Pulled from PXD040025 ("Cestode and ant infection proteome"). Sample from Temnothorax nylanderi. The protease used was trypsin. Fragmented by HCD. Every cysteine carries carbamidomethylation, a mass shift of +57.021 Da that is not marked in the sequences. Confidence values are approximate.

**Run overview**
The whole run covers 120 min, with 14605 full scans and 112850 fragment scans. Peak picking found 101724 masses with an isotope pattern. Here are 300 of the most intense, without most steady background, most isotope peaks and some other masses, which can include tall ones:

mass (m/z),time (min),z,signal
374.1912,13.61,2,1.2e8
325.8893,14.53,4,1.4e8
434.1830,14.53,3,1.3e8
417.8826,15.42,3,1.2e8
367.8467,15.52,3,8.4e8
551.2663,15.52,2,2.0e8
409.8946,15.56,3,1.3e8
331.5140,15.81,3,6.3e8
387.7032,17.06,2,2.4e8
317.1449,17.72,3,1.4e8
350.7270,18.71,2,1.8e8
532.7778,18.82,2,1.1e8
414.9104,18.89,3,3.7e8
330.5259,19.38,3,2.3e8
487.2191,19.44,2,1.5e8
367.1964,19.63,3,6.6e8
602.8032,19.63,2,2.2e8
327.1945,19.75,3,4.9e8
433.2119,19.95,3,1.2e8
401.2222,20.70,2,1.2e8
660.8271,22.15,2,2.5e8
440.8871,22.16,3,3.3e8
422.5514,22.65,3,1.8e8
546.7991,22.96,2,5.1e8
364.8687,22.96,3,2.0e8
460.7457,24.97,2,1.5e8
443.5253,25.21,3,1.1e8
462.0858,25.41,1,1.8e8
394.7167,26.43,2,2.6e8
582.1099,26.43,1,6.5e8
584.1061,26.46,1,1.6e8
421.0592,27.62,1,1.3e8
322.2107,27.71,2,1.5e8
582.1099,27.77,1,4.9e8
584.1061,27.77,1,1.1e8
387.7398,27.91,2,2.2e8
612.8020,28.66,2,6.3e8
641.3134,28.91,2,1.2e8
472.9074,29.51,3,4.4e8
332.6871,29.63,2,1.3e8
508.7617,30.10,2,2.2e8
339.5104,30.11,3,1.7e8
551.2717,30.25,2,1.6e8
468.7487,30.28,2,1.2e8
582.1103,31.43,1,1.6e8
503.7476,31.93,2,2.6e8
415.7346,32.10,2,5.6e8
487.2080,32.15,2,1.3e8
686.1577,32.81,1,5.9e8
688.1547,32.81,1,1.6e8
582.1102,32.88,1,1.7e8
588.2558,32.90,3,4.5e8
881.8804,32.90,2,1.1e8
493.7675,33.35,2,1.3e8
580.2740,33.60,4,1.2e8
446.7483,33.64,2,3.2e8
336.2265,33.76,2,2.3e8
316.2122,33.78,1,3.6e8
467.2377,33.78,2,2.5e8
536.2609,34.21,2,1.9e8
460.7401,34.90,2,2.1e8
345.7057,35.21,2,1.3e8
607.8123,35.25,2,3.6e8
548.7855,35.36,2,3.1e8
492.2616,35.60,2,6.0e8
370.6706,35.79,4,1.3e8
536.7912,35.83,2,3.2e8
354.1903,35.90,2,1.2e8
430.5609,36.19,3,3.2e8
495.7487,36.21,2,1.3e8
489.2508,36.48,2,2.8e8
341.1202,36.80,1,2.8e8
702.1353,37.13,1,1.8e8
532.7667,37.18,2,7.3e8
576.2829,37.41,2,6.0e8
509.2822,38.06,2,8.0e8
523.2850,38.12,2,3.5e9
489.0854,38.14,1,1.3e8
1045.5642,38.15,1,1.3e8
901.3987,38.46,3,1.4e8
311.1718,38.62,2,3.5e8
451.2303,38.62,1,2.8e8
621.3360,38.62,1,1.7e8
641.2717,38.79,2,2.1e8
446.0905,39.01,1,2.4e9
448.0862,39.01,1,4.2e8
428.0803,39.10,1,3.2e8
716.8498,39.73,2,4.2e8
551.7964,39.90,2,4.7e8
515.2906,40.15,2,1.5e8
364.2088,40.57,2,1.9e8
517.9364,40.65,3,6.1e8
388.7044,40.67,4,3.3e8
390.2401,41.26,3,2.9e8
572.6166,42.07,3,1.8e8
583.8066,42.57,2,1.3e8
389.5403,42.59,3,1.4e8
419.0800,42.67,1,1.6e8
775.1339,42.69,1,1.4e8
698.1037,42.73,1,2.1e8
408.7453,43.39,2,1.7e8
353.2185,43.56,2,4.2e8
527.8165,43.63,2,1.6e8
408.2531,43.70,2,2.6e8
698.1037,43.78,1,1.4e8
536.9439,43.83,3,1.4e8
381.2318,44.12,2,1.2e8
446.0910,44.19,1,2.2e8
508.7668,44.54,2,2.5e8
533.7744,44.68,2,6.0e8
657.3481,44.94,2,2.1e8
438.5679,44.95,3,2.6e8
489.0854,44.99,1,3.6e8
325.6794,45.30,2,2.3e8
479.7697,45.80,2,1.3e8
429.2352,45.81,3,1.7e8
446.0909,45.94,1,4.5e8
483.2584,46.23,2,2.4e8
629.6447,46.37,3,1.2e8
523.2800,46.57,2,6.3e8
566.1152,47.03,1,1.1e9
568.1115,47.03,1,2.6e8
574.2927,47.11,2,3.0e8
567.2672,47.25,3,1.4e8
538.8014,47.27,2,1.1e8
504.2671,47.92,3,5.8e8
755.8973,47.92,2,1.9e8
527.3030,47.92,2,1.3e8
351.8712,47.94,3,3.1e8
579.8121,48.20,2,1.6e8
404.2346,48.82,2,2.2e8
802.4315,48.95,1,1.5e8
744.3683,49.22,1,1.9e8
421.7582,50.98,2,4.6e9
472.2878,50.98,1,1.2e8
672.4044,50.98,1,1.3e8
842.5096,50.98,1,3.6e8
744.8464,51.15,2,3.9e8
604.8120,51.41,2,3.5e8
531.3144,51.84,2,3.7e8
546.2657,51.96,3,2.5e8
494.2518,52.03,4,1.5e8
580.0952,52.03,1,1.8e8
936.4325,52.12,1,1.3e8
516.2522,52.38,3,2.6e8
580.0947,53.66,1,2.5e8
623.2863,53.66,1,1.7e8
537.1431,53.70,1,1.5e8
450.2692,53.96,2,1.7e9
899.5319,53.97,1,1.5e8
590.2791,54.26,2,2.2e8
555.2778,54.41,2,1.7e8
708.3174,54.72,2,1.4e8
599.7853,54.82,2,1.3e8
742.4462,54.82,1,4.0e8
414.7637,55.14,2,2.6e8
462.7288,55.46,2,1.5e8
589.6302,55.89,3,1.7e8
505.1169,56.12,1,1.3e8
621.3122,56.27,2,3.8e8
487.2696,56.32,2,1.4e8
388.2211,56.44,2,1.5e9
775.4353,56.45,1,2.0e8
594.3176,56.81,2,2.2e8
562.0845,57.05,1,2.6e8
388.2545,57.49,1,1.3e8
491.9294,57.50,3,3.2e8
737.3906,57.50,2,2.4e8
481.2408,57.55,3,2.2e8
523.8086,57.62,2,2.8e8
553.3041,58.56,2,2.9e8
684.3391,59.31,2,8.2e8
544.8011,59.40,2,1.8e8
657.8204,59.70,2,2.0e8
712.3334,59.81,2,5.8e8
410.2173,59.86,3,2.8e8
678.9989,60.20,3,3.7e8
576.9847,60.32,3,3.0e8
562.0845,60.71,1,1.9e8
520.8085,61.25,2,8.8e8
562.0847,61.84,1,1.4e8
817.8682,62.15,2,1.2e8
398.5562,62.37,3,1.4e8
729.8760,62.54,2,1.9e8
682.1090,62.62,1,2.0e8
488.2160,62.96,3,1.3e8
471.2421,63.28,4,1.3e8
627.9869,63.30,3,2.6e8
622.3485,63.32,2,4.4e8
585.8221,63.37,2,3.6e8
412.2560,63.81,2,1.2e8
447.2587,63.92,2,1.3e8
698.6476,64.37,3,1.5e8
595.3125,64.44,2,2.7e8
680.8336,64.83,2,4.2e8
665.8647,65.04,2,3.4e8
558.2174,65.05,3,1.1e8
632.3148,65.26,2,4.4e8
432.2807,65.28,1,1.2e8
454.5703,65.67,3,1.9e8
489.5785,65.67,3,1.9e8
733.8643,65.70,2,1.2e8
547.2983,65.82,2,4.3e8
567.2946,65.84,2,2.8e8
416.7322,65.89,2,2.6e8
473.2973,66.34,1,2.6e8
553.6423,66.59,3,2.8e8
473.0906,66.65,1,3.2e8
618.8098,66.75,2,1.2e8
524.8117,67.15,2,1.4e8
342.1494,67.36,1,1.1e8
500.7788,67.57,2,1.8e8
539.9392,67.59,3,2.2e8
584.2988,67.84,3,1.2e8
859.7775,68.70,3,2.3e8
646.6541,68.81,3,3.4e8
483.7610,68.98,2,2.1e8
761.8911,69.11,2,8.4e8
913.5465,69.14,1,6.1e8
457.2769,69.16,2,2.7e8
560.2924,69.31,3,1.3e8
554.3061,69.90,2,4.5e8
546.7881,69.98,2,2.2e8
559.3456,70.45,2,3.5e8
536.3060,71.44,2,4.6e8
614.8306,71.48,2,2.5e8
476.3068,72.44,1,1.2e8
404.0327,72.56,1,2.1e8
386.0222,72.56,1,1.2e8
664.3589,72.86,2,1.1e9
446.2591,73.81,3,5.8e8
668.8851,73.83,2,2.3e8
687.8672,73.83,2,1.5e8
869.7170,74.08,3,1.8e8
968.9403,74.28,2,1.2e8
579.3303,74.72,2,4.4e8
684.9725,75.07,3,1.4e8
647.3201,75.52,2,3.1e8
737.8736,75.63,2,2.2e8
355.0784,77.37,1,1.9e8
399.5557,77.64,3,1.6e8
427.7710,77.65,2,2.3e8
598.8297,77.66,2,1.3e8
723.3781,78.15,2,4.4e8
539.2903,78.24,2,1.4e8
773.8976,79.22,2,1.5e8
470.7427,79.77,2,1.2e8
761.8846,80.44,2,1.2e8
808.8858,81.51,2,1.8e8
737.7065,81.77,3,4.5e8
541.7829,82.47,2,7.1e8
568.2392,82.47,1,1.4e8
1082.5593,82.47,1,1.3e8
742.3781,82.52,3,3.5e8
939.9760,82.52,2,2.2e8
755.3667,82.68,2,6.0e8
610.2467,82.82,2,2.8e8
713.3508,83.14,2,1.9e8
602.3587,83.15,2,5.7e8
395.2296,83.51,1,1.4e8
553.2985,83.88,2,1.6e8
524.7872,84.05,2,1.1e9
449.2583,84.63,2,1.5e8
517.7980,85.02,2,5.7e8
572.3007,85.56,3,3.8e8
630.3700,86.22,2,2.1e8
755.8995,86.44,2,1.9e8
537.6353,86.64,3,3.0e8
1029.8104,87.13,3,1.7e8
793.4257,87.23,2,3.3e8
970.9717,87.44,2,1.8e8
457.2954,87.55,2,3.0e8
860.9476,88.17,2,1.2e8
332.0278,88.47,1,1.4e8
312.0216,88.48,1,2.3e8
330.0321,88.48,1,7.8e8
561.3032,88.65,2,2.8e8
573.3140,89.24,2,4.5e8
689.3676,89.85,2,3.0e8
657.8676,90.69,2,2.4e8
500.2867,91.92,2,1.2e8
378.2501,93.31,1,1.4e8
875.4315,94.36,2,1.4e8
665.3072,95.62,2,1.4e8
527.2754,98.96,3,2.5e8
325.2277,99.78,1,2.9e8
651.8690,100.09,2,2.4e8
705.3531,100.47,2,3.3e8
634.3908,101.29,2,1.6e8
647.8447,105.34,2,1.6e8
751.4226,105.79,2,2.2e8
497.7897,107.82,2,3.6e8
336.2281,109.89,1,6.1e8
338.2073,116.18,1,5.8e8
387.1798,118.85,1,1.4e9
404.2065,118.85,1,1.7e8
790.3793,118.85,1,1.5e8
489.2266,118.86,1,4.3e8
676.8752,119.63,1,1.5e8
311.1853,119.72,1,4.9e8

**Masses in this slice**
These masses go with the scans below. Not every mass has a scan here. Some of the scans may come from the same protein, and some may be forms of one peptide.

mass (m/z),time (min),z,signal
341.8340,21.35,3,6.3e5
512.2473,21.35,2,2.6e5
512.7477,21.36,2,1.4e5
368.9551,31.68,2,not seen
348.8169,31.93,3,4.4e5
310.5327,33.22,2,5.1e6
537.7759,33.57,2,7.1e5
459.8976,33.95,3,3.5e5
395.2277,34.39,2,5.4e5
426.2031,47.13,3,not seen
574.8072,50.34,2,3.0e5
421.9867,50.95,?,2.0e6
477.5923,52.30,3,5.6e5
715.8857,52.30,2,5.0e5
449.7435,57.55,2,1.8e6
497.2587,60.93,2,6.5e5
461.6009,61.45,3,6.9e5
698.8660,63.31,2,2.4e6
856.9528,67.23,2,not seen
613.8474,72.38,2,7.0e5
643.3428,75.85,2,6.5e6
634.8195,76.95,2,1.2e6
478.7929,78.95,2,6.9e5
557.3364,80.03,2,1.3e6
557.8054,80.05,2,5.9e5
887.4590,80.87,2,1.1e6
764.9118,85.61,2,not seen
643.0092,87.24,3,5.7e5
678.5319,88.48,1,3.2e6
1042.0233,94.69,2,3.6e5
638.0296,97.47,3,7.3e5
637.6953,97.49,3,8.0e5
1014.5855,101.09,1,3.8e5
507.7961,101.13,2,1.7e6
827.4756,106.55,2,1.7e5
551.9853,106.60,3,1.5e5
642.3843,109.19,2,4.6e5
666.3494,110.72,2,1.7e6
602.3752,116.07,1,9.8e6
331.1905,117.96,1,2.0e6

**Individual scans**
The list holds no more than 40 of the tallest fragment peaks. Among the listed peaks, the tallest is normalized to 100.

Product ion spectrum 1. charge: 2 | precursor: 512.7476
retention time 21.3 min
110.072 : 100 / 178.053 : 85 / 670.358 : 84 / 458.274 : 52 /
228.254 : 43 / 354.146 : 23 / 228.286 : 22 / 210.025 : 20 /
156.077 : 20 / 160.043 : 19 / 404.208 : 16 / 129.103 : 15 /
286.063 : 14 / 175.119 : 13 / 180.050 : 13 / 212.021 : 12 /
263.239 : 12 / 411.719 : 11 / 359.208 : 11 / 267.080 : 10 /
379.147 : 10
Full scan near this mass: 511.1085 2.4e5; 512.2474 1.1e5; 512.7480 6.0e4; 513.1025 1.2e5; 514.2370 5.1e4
Candidate: TDHPDVPSR at M+1, 0.99
Peak identities: 175.119 y1; 359.208 y3; 458.274 y4; 670.358 y6; 404.208 y7(2+); 354.146 b3; 110.072 imm H

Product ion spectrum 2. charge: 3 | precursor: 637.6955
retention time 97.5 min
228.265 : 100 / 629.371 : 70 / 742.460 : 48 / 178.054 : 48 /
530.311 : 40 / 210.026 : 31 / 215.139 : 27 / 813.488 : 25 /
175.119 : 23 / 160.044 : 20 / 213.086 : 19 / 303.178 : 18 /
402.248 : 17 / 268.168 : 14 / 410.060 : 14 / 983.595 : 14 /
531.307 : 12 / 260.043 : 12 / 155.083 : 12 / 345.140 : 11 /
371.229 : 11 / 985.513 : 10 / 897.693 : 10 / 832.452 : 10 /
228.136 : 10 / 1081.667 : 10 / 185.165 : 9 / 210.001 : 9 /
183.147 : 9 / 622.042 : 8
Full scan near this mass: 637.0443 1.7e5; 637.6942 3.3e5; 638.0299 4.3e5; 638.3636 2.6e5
Candidate: EKLPDFTPGLAIVQVGAR, 0.99
Peak identities: 175.119 y1; 303.178 y3; 402.248 y4; 530.311 y5; 629.371 y6; 742.460 y7; 813.488 y8; 983.595 y10; 371.229 b3; 985.513 b9; 155.083 internal-PG; 213.086 internal-PD; 228.136 internal-VQ; 268.168 internal-PGL

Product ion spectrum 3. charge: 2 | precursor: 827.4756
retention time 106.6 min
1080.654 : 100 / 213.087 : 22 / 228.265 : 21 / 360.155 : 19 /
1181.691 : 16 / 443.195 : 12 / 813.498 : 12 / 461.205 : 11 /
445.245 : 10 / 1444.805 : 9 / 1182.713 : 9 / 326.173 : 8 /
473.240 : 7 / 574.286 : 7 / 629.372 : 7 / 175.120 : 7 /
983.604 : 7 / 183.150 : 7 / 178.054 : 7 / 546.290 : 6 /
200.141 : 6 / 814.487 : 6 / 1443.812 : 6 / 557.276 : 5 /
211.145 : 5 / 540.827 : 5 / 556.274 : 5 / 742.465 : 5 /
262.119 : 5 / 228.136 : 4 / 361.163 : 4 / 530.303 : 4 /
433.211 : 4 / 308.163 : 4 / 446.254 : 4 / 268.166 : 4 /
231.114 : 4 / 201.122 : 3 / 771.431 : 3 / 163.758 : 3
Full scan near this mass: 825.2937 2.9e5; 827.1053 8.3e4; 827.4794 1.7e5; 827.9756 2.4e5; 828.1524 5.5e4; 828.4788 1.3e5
Against scan 2, this peptide measures about 257.13 Da lighter. Shared peaks include scan 2's y1, y5, y6, y7, y8 and y10.
Candidate: LPDFTPGLAIVQVGAR, 0.90
Peak identities: 175.120 y1; 530.303 y5; 629.372 y6; 742.465 y7; 813.498 y8; 983.604 y10; 1080.654 y11; 540.827 y11(2+); 1181.691 y12; 1443.812 y14; 211.145 b2; 326.173 b3; 473.240 b4; 574.286 b5; 308.163 b3-H2O; 556.274 b5-H2O; 183.150 a2; 445.245 a4; 546.290 a5; 200.141 internal-VQ-CO; 213.087 internal-PD; 228.136 internal-VQ; 268.166 internal-PGL; 360.155 internal-PDF; 461.205 internal-PDFT; 1444.805 y14 iso1

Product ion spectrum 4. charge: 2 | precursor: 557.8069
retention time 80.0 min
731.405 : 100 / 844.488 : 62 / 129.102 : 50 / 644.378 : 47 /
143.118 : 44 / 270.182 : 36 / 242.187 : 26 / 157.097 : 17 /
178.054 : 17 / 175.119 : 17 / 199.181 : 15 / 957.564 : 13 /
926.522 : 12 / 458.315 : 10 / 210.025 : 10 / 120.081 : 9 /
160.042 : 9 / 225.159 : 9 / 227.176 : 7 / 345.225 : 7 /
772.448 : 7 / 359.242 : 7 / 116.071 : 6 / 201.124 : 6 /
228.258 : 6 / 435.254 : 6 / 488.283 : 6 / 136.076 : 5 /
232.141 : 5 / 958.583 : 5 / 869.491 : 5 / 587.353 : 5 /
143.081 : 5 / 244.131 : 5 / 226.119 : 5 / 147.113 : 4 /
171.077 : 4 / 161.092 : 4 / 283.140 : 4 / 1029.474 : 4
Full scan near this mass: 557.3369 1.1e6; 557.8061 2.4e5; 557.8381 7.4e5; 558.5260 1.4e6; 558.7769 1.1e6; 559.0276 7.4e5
Candidate: STGPQWLLGR, 0.99
Peak identities: 175.119 y1; 232.141 y2; 345.225 y3; 772.448 y6; 435.254 y7(2+); 926.522 y8; 171.077 b2-H2O; 161.092 a2; 283.140 internal-GPQ
Another precursor seems to contribute: GVILSGVELAR, 2+, precursor 557.34. Ions: 157.097 b2; 270.182 b3; 359.242 y3; 488.283 y4; 587.353 y5; 644.378 y6; 731.405 y7; 844.488 y8

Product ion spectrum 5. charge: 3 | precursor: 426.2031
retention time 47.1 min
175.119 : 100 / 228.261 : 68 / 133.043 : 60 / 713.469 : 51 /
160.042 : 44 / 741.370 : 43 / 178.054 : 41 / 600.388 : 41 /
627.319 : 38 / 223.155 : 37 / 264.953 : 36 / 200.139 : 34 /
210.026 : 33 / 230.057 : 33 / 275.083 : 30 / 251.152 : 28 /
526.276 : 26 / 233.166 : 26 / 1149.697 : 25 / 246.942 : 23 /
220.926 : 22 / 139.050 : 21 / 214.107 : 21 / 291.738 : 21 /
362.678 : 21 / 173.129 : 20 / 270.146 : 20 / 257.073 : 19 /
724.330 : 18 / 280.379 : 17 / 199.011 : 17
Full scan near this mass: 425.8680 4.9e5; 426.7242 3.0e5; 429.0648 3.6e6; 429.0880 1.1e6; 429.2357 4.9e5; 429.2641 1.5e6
Candidate: CNLFNTVHDR at M+1, 0.99
Peak identities: 175.119 y1; 214.107 y3(2+); 526.276 y4; 627.319 y5; 741.370 y6; 275.083 b2; 724.330 y6-NH3; 362.678 y6-NH3(2+); 257.073 b2-H2O; 133.043 a1

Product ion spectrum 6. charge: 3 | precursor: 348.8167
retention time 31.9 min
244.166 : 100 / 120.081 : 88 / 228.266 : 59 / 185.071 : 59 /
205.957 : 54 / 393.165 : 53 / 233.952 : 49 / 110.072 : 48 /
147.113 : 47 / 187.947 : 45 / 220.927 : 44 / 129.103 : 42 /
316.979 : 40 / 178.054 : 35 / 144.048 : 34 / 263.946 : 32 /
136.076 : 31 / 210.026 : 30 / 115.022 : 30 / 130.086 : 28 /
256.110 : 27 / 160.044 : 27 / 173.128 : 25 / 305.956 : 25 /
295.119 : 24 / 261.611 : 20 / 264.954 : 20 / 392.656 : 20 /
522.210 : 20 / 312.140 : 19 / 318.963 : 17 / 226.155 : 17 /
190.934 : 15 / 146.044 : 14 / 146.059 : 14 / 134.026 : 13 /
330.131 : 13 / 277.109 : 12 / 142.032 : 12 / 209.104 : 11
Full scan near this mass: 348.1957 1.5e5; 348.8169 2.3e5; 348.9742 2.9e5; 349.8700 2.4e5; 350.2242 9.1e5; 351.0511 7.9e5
Candidate: no reliable match

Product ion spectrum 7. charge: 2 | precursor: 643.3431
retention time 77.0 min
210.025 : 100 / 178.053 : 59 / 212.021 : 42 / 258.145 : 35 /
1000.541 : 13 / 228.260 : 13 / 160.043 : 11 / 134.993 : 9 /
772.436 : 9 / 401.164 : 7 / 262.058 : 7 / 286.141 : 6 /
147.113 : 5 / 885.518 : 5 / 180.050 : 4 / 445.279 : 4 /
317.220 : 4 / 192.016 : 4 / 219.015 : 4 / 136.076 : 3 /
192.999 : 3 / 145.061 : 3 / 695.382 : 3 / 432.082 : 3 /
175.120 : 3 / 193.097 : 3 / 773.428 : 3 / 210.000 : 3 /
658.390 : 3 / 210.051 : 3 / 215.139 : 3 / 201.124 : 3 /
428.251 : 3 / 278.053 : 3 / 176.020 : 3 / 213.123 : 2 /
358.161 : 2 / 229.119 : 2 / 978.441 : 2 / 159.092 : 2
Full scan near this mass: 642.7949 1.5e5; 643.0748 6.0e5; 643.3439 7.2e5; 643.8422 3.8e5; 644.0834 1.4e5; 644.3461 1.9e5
Candidate: no confident match

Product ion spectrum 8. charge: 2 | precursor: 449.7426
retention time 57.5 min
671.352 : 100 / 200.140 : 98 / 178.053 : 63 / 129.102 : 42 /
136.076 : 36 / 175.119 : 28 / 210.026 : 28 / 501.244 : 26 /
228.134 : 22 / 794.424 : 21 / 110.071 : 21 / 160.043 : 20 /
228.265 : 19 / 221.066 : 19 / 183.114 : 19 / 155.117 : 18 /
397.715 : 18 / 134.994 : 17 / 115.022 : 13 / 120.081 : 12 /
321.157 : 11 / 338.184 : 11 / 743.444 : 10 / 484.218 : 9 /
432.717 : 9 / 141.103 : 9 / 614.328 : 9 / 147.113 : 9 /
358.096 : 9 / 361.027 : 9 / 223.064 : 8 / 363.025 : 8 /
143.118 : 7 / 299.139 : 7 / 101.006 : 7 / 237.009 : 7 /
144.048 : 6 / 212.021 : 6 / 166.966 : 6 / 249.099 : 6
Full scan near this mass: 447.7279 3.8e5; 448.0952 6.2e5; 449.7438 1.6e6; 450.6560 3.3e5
Candidate: NLGIYYR, 0.99
Peak identities: 175.119 y1; 338.184 y2; 501.244 y3; 614.328 y4; 671.352 y5; 228.134 b2; 321.157 y2-NH3; 484.218 y3-NH3; 200.140 a2; 136.076 imm Y

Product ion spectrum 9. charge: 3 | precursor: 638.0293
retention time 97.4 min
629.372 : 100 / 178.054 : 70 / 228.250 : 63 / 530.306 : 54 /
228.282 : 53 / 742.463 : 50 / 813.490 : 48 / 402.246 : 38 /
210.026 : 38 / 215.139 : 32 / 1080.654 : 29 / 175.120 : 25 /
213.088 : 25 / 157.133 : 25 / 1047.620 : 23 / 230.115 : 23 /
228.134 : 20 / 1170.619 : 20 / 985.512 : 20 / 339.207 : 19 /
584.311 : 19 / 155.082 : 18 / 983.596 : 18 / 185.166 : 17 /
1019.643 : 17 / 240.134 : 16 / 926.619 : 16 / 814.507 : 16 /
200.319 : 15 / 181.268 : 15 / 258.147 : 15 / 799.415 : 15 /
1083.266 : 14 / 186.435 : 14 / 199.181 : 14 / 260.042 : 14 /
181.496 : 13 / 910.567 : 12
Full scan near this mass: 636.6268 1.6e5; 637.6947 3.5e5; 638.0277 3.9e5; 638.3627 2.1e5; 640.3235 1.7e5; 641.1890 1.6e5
Candidate: EKLPDFTPGLAIVQVGAR at M+1, 0.99
Peak identities: 175.120 y1; 402.246 y4; 530.306 y5; 629.372 y6; 742.463 y7; 813.490 y8; 983.596 y10; 1080.654 y11; 258.147 b2; 985.512 b9; 240.134 b2-H2O; 228.134 internal-VGA

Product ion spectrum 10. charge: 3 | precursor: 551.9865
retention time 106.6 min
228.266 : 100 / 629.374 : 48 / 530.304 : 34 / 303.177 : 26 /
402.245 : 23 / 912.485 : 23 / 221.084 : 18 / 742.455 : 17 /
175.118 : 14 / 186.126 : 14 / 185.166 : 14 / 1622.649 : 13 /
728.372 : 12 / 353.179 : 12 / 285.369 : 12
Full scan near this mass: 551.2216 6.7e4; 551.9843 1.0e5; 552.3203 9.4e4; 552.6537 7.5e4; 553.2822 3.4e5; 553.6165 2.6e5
The same neutral mass as scan 3, in a different charge state and at about the same time. Recurring here: that scan's y1, y5, y6 and y7.
Candidate: LPDFTPGLAIVQVGAR, 0.90
Peak identities: 175.118 y1; 303.177 y3; 402.245 y4; 530.304 y5; 629.374 y6; 742.455 y7; 728.372 b7; 912.485 b9

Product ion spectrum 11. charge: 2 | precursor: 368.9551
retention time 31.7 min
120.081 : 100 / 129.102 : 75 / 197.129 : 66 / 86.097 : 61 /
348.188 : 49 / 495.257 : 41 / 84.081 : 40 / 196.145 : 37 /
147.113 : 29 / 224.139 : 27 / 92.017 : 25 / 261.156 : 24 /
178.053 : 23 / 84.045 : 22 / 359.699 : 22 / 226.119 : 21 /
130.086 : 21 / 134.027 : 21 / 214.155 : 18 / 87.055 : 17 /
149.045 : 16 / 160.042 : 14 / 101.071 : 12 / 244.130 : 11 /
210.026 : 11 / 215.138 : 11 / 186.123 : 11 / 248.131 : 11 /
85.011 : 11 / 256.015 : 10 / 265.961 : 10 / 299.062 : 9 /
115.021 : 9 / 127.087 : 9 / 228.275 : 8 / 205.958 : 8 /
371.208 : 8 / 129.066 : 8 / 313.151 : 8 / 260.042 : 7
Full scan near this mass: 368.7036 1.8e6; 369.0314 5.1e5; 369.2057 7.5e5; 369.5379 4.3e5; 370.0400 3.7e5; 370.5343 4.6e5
Candidate: no peptide assigned

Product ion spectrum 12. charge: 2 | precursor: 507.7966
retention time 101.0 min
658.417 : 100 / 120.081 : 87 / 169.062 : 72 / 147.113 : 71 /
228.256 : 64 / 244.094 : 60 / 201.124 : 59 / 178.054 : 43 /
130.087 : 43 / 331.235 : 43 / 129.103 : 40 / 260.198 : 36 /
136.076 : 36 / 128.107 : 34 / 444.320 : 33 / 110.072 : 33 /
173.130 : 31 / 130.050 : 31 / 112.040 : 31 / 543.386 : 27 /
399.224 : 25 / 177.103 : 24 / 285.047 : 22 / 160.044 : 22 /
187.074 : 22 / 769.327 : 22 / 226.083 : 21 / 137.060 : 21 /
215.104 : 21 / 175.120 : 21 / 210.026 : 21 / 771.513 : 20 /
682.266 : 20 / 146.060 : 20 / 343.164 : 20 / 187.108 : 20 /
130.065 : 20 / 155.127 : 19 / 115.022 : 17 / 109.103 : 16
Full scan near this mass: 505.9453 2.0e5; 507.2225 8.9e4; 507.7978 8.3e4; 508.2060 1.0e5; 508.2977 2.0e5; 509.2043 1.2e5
Candidate: [Acetyl]-SGGLDVLALK, 0.99
Peak identities: 147.113 y1; 260.198 y2; 331.235 y3; 444.320 y4; 543.386 y5; 658.417 y6; 130.050 b1; 187.074 b2; 244.094 b3; 129.103 y1-H2O; 130.087 y1-NH3; 169.062 b2-H2O; 226.083 b3-H2O; 187.108 internal-DV-CO; 215.104 internal-DV; 343.164 internal-GGLD; 399.224 internal-DVLA

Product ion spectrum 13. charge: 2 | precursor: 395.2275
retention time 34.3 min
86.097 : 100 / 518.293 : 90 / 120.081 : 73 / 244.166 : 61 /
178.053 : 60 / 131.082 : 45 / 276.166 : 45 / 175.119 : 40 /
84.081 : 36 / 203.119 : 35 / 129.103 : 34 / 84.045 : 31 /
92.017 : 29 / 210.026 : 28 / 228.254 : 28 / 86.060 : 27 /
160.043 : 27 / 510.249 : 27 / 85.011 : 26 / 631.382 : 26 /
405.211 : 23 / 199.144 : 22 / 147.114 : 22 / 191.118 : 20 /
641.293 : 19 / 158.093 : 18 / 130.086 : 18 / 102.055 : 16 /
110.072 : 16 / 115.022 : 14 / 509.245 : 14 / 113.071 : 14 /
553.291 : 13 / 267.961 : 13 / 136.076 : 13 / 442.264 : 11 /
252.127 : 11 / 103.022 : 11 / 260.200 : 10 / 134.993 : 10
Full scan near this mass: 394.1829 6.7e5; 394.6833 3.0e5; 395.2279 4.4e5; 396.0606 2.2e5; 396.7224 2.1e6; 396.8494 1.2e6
Candidate: TLGLETR, 0.65
Peak identities: 175.119 y1; 276.166 y2; 405.211 y3; 518.293 y4; 158.093 y1-NH3; 244.166 a3; 84.045 imm E-H2O; 86.097 imm L/I; 102.055 imm E

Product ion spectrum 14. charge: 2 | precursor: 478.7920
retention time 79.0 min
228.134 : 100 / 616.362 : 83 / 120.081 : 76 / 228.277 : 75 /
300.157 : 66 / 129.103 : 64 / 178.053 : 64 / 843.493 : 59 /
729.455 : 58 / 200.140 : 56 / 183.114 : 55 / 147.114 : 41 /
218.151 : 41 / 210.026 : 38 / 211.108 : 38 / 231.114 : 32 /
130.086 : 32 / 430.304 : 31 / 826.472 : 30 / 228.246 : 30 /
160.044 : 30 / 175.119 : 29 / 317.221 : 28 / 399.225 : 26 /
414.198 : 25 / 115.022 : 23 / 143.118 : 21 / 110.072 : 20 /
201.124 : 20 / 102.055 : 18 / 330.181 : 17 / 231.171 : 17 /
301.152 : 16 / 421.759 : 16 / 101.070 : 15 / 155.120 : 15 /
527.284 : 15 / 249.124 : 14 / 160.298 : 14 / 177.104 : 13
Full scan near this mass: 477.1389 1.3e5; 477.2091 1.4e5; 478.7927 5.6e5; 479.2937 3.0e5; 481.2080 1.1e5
Candidate: INLGELVAK, 0.99
Peak identities: 147.114 y1; 218.151 y2; 317.221 y3; 430.304 y4; 616.362 y6; 729.455 y7; 843.493 y8; 228.134 b2; 527.284 b5; 129.103 y1-H2O; 130.086 y1-NH3; 201.124 y2-NH3; 826.472 y8-NH3; 211.108 b2-NH3; 200.140 a2; 300.157 internal-LGE; 399.225 internal-GELV; 414.198 internal-NLGE; 102.055 imm E

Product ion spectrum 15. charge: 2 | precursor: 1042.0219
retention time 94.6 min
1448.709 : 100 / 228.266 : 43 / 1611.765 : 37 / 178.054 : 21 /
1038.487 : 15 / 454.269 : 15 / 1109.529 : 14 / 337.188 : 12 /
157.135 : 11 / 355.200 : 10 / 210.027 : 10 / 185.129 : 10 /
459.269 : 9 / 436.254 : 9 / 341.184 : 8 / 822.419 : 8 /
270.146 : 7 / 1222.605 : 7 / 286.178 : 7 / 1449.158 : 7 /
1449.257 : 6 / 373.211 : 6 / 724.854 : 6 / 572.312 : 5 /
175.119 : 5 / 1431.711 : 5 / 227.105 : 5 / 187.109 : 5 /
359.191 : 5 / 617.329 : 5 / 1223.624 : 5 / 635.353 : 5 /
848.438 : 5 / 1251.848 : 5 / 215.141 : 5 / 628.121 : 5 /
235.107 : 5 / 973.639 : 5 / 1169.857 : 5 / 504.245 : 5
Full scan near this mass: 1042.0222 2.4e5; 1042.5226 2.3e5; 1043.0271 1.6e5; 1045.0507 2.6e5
Candidate: ALTSVYPELASEYAEGGIGR, 0.99
Peak identities: 175.119 y1; 459.269 y5; 822.419 y8; 1038.487 y10; 1109.529 y11; 1222.605 y12; 1448.709 y14; 724.854 y14(2+); 1611.765 y15; 185.129 b2; 286.178 b3; 373.211 b4; 355.200 b4-H2O; 454.269 b5-H2O; 617.329 b6-H2O; 157.135 a2; 187.109 internal-SV; 215.141 internal-LT; 227.105 internal-PE; 235.107 internal-YA

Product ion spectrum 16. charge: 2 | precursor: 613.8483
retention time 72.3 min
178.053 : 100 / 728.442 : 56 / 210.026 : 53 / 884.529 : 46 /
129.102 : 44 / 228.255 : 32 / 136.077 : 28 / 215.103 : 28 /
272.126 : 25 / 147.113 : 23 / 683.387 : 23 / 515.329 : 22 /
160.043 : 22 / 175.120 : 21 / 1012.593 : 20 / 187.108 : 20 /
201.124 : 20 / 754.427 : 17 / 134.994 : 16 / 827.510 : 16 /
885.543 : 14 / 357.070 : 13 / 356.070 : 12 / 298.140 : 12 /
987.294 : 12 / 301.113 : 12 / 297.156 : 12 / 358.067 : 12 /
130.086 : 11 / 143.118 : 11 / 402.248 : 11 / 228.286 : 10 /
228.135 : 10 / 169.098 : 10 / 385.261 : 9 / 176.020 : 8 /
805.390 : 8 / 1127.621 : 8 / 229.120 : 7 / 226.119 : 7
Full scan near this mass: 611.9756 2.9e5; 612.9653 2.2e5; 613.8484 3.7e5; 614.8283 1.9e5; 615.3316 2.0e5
Candidate: VDGAGVNVINLR, 0.99
Peak identities: 175.120 y1; 402.248 y3; 515.329 y4; 728.442 y6; 827.510 y7; 884.529 y8; 1012.593 y10; 1127.621 y11; 215.103 b2; 272.126 b3; 187.108 a2; 228.135 internal-AGV; 301.113 internal-DGAG

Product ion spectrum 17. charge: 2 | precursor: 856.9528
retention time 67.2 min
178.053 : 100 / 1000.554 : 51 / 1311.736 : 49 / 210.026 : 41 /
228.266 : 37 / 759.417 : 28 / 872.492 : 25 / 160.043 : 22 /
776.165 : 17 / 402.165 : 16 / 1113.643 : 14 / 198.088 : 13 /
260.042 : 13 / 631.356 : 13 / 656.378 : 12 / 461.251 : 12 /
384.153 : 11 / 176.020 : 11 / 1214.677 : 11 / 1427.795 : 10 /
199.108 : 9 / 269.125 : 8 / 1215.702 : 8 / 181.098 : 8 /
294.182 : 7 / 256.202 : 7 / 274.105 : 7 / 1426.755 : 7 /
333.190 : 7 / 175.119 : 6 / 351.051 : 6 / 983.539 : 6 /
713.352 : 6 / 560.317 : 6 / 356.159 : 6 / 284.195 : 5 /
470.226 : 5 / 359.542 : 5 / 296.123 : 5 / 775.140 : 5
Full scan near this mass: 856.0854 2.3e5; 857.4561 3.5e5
Candidate: AGSADPTIQLQAVQSAR, 0.99
Peak identities: 175.119 y1; 333.190 y3; 461.251 y4; 560.317 y5; 631.356 y6; 759.417 y7; 872.492 y8; 1000.554 y9; 1113.643 y10; 1214.677 y11; 1311.736 y12; 656.378 y12(2+); 1426.755 y13; 402.165 b5; 713.352 b8; 983.539 y9-NH3; 198.088 b3-H2O; 269.125 b4-H2O; 384.153 b5-H2O; 181.098 internal-PT-H2O; 199.108 internal-PT; 274.105 internal-SAD

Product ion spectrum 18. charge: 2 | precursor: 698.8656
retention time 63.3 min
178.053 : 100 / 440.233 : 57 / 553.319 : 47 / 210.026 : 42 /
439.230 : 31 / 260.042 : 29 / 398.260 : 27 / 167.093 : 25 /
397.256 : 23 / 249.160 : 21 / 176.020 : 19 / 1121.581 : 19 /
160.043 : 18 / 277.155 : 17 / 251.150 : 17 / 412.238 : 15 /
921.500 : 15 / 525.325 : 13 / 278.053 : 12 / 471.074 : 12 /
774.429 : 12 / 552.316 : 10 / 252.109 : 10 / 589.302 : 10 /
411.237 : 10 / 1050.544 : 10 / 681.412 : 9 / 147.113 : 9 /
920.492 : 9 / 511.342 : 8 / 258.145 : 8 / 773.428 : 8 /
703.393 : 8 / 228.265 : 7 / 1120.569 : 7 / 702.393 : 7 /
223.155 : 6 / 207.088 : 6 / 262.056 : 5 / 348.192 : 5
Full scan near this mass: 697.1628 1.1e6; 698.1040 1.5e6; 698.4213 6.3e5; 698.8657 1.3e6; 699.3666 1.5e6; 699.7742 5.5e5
Candidate: YLAEFAIGNDRK, 0.90
Peak identities: 147.113 y1; 589.302 y5; 702.393 y6; 773.428 y7; 920.492 y8; 1120.569 y10; 277.155 b2; 348.192 b3; 249.160 a2

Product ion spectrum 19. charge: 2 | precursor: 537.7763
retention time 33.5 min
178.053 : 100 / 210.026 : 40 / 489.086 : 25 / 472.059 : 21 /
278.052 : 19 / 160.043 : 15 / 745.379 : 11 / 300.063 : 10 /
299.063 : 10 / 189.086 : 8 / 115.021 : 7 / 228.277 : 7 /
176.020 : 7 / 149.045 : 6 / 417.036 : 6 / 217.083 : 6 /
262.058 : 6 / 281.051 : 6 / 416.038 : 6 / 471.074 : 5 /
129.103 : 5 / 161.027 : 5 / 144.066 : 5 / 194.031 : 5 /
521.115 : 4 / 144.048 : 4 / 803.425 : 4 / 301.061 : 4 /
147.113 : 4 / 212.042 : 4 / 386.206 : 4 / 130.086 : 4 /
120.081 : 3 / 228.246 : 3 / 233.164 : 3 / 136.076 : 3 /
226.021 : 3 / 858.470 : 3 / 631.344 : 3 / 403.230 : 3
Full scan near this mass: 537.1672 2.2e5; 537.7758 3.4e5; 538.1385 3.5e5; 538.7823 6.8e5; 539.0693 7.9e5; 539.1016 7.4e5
Candidate: DTINDIQQK, 0.90
Peak identities: 147.113 y1; 403.230 y3; 631.344 y5; 745.379 y6; 858.470 y7; 217.083 b2; 129.103 y1-H2O; 130.086 y1-NH3; 386.206 y3-NH3; 189.086 a2

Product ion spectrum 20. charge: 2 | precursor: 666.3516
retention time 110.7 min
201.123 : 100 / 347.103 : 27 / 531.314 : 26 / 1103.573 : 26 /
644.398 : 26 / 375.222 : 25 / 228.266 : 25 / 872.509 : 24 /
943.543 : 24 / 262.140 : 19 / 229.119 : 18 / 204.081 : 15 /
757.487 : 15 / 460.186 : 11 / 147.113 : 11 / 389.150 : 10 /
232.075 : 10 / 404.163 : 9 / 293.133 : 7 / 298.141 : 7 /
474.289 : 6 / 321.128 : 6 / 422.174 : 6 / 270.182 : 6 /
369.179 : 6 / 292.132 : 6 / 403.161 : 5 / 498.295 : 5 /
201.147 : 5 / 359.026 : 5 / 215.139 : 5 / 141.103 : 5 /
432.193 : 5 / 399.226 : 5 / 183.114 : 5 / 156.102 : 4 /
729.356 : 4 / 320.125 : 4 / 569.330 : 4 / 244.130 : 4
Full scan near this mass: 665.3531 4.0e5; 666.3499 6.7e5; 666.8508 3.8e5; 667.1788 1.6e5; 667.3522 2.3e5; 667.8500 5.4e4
Candidate: DICADILGVLDK, 0.99
Peak identities: 147.113 y1; 262.140 y2; 375.222 y3; 474.289 y4; 531.314 y5; 644.398 y6; 757.487 y7; 872.509 y8; 943.543 y9; 1103.573 y10; 229.119 b2; 389.150 b3; 460.186 b4; 244.130 y2-H2O; 201.123 a2; 432.193 a4; 204.081 internal-CA-CO; 232.075 internal-CA; 270.182 internal-LGV; 347.103 internal-CAD; 399.226 internal-DILG

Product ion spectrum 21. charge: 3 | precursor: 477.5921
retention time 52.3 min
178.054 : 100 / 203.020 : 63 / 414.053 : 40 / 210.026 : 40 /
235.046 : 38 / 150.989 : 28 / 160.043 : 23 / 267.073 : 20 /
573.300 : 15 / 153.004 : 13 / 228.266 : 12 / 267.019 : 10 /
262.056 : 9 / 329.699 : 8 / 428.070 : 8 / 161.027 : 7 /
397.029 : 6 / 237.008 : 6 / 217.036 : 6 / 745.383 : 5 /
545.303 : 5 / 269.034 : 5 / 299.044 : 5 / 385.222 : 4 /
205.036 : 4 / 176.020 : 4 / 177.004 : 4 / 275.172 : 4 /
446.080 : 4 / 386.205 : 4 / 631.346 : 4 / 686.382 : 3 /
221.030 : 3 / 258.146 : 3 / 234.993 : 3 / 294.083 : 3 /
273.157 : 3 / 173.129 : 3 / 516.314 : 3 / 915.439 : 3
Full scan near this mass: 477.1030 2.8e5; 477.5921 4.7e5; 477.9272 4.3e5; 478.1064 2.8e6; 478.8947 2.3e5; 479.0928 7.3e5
Relative to scan 19, the neutral mass is about 356.22 Da heavier. Shared peaks include scan 19's y5 and y6. Moved by the same mass: scan 19's b2 to 573.300 (b5 here).
Candidate: SLRDTINDIQQK, 0.90
Peak identities: 275.172 y2; 516.314 y4; 631.346 y5; 745.383 y6; 573.300 b5; 686.382 b6; 258.146 y2-NH3; 385.222 y3-H2O; 386.205 y3-NH3; 173.129 a2; 545.303 a5

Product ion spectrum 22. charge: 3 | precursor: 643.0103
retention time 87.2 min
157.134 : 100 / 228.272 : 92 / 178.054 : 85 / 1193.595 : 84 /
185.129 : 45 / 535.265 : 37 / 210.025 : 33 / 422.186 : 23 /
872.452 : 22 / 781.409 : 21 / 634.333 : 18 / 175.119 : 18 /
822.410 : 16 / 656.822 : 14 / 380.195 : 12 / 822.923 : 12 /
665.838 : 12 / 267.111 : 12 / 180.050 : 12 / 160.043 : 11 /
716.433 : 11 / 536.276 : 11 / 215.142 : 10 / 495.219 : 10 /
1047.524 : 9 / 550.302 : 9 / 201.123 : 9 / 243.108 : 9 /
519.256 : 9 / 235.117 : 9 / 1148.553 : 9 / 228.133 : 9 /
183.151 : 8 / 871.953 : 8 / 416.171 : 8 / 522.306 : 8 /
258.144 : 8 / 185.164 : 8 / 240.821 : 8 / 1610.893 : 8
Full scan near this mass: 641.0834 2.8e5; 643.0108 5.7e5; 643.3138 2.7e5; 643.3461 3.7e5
Candidate: AIVAIEHPSEVFVISCR, 0.99
Peak identities: 175.119 y1; 422.186 y3; 535.265 y4; 634.333 y5; 781.409 y6; 1193.595 y10; 665.838 y11(2+); 822.410 y14(2+); 871.953 y15(2+); 185.129 b2; 656.822 y11-H2O(2+); 157.134 a2; 201.123 internal-IS; 267.111 internal-EH; 380.195 internal-IEH

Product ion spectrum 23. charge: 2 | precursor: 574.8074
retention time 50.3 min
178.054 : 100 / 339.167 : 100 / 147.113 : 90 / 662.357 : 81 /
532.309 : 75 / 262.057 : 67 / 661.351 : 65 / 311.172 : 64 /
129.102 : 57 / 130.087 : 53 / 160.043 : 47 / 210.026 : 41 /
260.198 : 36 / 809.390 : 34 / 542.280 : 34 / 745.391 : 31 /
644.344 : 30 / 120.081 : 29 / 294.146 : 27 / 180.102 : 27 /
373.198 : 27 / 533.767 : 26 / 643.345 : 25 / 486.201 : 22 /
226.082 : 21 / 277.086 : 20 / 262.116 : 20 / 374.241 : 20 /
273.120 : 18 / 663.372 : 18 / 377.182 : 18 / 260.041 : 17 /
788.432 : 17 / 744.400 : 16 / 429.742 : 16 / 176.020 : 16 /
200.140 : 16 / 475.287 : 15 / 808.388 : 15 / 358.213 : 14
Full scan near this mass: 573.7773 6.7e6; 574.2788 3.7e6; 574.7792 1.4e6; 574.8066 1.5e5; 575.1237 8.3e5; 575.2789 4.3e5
Candidate: FNVDLEAGKR, 0.30 / KMIDEKQEK, 0.10
More than one peptide fits the precursor and some of the fragments.
Peak identities, assuming the first: 788.432 y7; 262.116 b2; 120.081 imm F

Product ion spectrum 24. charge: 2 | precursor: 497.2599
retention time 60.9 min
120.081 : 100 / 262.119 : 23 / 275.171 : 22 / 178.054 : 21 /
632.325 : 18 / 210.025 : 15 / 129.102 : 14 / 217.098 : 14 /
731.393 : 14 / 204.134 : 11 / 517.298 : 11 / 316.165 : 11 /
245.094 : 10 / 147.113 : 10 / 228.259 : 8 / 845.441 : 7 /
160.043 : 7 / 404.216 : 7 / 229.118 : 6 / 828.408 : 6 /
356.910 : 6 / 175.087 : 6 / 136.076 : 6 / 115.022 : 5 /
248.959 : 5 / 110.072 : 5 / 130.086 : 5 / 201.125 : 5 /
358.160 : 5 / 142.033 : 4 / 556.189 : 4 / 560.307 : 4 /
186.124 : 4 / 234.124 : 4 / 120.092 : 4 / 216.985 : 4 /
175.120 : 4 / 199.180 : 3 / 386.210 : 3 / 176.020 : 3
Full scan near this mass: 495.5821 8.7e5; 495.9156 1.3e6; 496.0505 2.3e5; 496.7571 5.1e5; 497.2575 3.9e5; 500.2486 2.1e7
Candidate: FNVDLEAGK at M+1, 0.99
Peak identities: 147.113 y1; 204.134 y2; 275.171 y3; 404.216 y4; 517.298 y5; 632.325 y6; 731.393 y7; 845.441 y8; 262.119 b2; 129.102 y1-H2O; 130.086 y1-NH3; 186.124 y2-H2O; 828.408 y8-NH3; 245.094 b2-NH3; 234.124 a2; 201.125 internal-DL-CO; 229.118 internal-DL; 358.160 internal-DLE; 120.081 imm F

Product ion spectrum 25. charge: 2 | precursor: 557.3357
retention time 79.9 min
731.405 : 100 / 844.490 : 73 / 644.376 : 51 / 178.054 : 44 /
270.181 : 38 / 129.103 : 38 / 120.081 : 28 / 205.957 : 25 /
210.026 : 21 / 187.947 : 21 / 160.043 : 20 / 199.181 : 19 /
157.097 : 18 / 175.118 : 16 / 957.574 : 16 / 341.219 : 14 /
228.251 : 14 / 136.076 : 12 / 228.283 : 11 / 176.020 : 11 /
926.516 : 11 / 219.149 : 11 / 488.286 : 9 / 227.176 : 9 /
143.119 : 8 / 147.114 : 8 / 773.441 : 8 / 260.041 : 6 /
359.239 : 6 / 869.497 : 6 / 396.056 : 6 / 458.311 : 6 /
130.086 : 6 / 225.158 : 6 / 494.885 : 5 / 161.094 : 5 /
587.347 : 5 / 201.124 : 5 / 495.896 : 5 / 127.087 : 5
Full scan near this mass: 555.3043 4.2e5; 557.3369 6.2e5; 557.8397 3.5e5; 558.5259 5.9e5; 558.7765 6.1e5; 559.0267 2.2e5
Candidate: GVILSGVELAR, 0.99
Peak identities: 175.118 y1; 359.239 y3; 488.286 y4; 587.347 y5; 644.376 y6; 731.405 y7; 844.490 y8; 957.574 y9; 157.097 b2; 270.181 b3; 129.103 a2; 199.181 internal-IL-CO; 201.124 internal-LS; 227.176 internal-IL

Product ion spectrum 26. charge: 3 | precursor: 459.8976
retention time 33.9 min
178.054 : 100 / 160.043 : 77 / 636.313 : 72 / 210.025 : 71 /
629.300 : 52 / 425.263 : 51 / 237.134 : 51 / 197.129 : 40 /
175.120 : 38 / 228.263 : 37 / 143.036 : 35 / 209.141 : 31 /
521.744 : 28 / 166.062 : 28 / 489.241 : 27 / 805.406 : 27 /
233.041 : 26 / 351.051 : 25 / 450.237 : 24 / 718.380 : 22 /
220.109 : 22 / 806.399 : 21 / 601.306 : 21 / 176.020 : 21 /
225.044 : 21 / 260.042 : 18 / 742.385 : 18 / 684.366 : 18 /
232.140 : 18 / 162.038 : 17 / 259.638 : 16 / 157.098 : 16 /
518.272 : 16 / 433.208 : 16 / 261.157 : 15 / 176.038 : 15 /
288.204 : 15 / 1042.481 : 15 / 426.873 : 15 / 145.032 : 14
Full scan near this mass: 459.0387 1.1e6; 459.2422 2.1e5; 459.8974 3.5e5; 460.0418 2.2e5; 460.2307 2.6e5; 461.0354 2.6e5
Candidate: TRENQIFQEGR, 0.60
Peak identities: 175.120 y1; 232.140 y2; 489.241 y4; 636.313 y5; 629.300 b5; 742.385 b6; 601.306 a5

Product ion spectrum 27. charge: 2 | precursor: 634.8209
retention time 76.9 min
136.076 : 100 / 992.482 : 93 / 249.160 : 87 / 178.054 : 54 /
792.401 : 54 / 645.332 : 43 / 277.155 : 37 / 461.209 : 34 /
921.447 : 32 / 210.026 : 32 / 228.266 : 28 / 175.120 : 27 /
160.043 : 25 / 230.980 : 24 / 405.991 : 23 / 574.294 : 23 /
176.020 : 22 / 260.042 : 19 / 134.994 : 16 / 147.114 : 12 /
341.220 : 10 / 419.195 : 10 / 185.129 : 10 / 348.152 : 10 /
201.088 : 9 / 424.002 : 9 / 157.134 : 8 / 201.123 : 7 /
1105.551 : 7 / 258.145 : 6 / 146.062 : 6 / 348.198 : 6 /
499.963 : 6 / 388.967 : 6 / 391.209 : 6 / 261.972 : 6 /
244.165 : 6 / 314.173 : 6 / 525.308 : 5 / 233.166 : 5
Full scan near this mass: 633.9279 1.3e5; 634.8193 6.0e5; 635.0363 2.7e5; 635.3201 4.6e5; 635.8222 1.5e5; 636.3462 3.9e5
Against scan 18, this peptide measures about 128.09 Da lighter. The peaks in common include scan 18's b2 and b3. Moved by the same mass: scan 18's y5 to 461.209 (y4 here), y6 to 574.294 (y5 here), y7 to 645.332 (y6 here), y8 to 792.401 (y7 here), y10 to 992.482 (y9 here).
Candidate: YLAEFAIGNDR, 0.99
Peak identities: 175.120 y1; 461.209 y4; 574.294 y5; 645.332 y6; 792.401 y7; 921.447 y8; 992.482 y9; 1105.551 y10; 277.155 b2; 348.198 b3; 249.160 a2; 157.134 internal-LA-CO; 185.129 internal-LA; 201.088 internal-AE; 314.173 internal-LAE; 419.195 internal-AEFA; 136.076 imm Y

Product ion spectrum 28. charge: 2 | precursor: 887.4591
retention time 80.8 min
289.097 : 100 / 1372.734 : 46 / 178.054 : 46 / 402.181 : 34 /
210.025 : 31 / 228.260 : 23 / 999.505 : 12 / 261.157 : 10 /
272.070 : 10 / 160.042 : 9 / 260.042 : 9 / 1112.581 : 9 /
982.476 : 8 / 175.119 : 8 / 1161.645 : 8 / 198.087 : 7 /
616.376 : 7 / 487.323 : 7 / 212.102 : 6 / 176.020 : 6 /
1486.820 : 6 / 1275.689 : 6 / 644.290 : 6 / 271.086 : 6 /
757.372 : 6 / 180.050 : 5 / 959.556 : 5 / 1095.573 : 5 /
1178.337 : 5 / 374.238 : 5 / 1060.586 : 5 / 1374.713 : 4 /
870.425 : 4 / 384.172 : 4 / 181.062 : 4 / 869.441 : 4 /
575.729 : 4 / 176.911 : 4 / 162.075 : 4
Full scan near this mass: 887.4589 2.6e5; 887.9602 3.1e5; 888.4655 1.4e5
Candidate: CQLPNTTTEIELINK, 0.99
Peak identities: 261.157 y2; 374.238 y3; 487.323 y4; 616.376 y5; 959.556 y8; 1060.586 y9; 1161.645 y10; 1275.689 y11; 1372.734 y12; 289.097 b2; 402.181 b3; 271.086 b2-H2O; 272.070 b2-NH3; 384.172 b3-H2O; 212.102 internal-PN; 644.290 internal-PNTTTE

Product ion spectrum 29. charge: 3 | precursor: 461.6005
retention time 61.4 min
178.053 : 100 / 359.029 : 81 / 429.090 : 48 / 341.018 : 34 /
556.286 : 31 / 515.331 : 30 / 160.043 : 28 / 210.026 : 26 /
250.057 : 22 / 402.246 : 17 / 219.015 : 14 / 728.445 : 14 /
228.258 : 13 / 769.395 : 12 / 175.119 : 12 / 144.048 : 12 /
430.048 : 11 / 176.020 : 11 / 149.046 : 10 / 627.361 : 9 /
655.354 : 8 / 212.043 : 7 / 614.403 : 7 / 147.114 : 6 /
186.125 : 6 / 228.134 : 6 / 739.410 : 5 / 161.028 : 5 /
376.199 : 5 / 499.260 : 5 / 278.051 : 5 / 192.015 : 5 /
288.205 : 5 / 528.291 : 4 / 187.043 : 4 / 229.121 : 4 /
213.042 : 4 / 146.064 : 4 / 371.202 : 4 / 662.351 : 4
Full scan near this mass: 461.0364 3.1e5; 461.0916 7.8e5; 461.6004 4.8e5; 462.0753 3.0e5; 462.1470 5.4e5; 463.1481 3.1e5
Relative to scan 16, the neutral mass is about 156.10 Da heavier. Shared peaks include scan 16's y1, y3, y4 and y6. Moved by the same mass: that scan's b2 to 371.202 (b3 here).
Candidate: RVDGAGVNVINLR, 0.99
Peak identities: 175.119 y1; 288.205 y2; 402.246 y3; 515.331 y4; 614.403 y5; 728.445 y6; 371.202 b3; 499.260 b5; 556.286 b6; 655.354 b7; 769.395 b8; 376.199 b8-H2O(2+); 528.291 a6; 627.361 a7; 228.134 internal-AGV

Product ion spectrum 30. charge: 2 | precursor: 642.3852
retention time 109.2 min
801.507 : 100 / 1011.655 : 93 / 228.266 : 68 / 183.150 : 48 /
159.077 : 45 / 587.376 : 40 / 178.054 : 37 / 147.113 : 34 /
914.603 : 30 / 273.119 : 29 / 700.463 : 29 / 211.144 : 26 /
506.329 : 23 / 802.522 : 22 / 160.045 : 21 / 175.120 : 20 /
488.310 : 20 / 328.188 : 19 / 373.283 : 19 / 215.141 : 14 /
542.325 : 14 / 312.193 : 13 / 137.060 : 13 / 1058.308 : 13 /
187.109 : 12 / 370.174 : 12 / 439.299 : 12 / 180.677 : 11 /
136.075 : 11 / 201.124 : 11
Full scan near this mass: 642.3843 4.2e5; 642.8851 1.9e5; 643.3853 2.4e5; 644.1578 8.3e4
Candidate: TGNPLTIVDLLK, 0.99
Peak identities: 147.113 y1; 373.283 y3; 488.310 y4; 587.376 y5; 700.463 y6; 801.507 y7; 914.603 y8; 1011.655 y9; 506.329 y9(2+); 159.077 b2; 273.119 b3; 370.174 b4; 183.150 internal-PL-CO; 211.144 internal-PL; 215.141 internal-LT; 312.193 internal-PLT; 328.188 internal-IVD

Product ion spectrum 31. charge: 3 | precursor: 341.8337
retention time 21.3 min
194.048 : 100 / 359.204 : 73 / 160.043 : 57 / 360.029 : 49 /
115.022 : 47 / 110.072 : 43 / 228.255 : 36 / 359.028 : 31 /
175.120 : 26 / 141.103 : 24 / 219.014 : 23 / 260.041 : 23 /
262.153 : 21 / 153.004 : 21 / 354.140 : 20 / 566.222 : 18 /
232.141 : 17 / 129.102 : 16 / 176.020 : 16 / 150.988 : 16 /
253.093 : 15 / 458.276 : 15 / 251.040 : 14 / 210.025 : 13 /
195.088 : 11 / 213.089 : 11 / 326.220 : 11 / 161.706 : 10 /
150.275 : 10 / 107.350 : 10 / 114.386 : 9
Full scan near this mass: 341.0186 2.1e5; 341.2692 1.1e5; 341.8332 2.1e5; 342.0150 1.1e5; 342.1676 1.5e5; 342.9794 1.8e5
Candidate: TDHPDVPSR, 0.85
Peak identities: 175.120 y1; 262.153 y2; 359.204 y3; 458.276 y4; 354.140 b3; 566.222 b5; 110.072 imm H

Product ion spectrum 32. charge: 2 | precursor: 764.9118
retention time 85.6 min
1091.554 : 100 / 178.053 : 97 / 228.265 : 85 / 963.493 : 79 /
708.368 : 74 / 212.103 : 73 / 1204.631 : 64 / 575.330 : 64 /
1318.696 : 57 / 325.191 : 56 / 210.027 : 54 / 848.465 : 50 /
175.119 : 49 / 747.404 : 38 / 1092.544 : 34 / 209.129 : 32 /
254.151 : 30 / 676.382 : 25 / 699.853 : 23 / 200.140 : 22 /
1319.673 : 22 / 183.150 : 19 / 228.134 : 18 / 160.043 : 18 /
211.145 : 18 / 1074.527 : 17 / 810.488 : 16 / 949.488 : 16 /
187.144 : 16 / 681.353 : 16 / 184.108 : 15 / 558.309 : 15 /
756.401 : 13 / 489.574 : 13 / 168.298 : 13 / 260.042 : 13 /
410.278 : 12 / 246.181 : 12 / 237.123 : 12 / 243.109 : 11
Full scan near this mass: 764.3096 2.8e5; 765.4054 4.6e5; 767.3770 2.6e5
Candidate: IPNLQDTATPFGVR, 0.99
Peak identities: 175.119 y1; 575.330 y5; 676.382 y6; 747.404 y7; 848.465 y8; 963.493 y9; 1091.554 y10; 1204.631 y11; 1318.696 y12; 708.368 y13(2+); 211.145 b2; 325.191 b3; 681.353 b6; 558.309 y5-NH3; 1074.527 y10-NH3; 699.853 y13-NH3(2+); 183.150 a2; 756.401 parent-NH3(2+); 184.108 internal-PN-CO; 200.140 internal-NL-CO; 212.103 internal-PN; 228.134 internal-NL

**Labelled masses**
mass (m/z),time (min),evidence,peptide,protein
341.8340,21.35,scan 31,TDHPDVPSR,Fatty acid synthase (A0A6J1R8E0)
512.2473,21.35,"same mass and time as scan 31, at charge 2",TDHPDVPSR,Fatty acid synthase (A0A6J1R8E0)
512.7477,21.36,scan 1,TDHPDVPSR at M+1,Fatty acid synthase (A0A6J1R8E0)
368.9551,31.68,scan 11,unknown,-
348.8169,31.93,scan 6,unknown,-
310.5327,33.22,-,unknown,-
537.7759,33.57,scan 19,DTINDIQQK,Glycogen [starch] synthase (A0A6J1R4B1)
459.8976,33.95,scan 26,TRENQIFQEGR (uncertain),"glucose-6-phosphate 1-epimerase (A0A6J1QGK3), if the peptide is right"
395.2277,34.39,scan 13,TLGLETR (uncertain),"Fatty acid synthase (A0A6J1R8E0), if the peptide is right"
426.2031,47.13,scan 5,CNLFNTVHDR at M+1,Glycogen [starch] synthase (A0A6J1R4B1)
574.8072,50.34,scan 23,FNVDLEAGKR (only a guess),"Glycogen [starch] synthase (A0A6J1R4B1), if the peptide is right"
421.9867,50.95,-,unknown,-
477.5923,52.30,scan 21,SLRDTINDIQQK,Glycogen [starch] synthase (A0A6J1R4B1)
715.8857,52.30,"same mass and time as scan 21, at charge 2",SLRDTINDIQQK,Glycogen [starch] synthase (A0A6J1R4B1)
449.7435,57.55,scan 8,NLGIYYR,Glycogen [starch] synthase (A0A6J1R4B1)
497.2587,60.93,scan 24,FNVDLEAGK at M+1,Glycogen [starch] synthase (A0A6J1R4B1)
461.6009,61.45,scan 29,RVDGAGVNVINLR,Small ribosomal subunit protein uS2 (A0A6J1PVJ6)
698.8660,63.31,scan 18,YLAEFAIGNDRK,14-3-3 protein epsilon (A0A6J1QXD1)
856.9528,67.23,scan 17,AGSADPTIQLQAVQSAR,Importin subunit alpha (A0A6J1QRW2)
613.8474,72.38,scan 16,VDGAGVNVINLR,Small ribosomal subunit protein uS2 (A0A6J1PVJ6)
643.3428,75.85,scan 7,unknown,-
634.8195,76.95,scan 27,YLAEFAIGNDR,14-3-3 protein epsilon (A0A6J1QXD1)
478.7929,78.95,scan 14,INLGELVAK,Importin subunit alpha (A0A6J1QRW2)
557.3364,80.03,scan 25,GVILSGVELAR,methenyltetrahydrofolate cyclohydrolase (A0A6J1RHT3)
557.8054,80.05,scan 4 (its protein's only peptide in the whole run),STGPQWLLGR,Glyoxylate reductase/hydroxypyruvate reductase (A0A6J1PD33) (rests on one peptide)
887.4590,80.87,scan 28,CQLPNTTTEIELINK,methenyltetrahydrofolate cyclohydrolase (A0A6J1RHT3)
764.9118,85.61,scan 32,IPNLQDTATPFGVR,Sugar phosphate phosphatase (A0A6J1Q3A5)
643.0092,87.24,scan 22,AIVAIEHPSEVFVISCR,Small ribosomal subunit protein uS2 (A0A6J1PVJ6)
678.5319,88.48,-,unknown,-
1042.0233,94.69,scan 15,ALTSVYPELASEYAEGGIGR,Glycogen [starch] synthase (A0A6J1R4B1)
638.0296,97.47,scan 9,EKLPDFTPGLAIVQVGAR at M+1,methenyltetrahydrofolate cyclohydrolase (A0A6J1RHT3)
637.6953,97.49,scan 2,EKLPDFTPGLAIVQVGAR,methenyltetrahydrofolate cyclohydrolase (A0A6J1RHT3)
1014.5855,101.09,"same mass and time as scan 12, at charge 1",[Acetyl]-SGGLDVLALK,Small ribosomal subunit protein uS2 (A0A6J1PVJ6)
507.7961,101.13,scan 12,[Acetyl]-SGGLDVLALK,Small ribosomal subunit protein uS2 (A0A6J1PVJ6)
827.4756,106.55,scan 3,LPDFTPGLAIVQVGAR,methenyltetrahydrofolate cyclohydrolase (A0A6J1RHT3)
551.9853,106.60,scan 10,LPDFTPGLAIVQVGAR,methenyltetrahydrofolate cyclohydrolase (A0A6J1RHT3)
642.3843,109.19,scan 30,TGNPLTIVDLLK,Sugar phosphate phosphatase (A0A6J1Q3A5)
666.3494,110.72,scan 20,DICADILGVLDK,14-3-3 protein epsilon (A0A6J1QXD1)
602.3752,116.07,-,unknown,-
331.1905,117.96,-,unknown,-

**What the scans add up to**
- Scans 2, 3, 9, 10, 25 and 28: 4 peptides of methenyltetrahydrofolate cyclohydrolase (LOC112468787, A0A6J1RHT3, Temnothorax curvispinosus). These scans cover residues 83-93, 108-125 and 149-163 of its 205 residues.
- Scans 5, 8, 15, 19, 21 and 24: 6 peptides of Glycogen [starch] synthase (LOC112464757, A0A6J1R4B1, Temnothorax curvispinosus). These scans cover residues 254-262, 415-426, 490-499, 627-633 and 639-658 of its 707 residues. Scan 23 may belong here too.
- Scans 12, 16, 22 and 29: 4 peptides of Small ribosomal subunit protein uS2 (LOC112455292, A0A6J1PVJ6, Temnothorax curvispinosus). These scans cover residues 2-11, 42-54 and 66-82 of its 313 residues.
- Scans 14 and 17: 2 peptides of Importin subunit alpha (LOC112462029, A0A6J1QRW2, Temnothorax curvispinosus). These scans cover residues 69-94 of its 514 residues.
- Scans 18, 20 and 27: 3 peptides of 14-3-3 protein epsilon (LOC112463262, A0A6J1QXD1, Temnothorax curvispinosus). These scans cover residues 95-106 and 131-142 of its 256 residues.
- Scans 30 and 32: 2 peptides of Sugar phosphate phosphatase (LOC112457365, A0A6J1Q3A5, Temnothorax curvispinosus). These scans cover residues 10-23 and 222-233 of its 452 residues.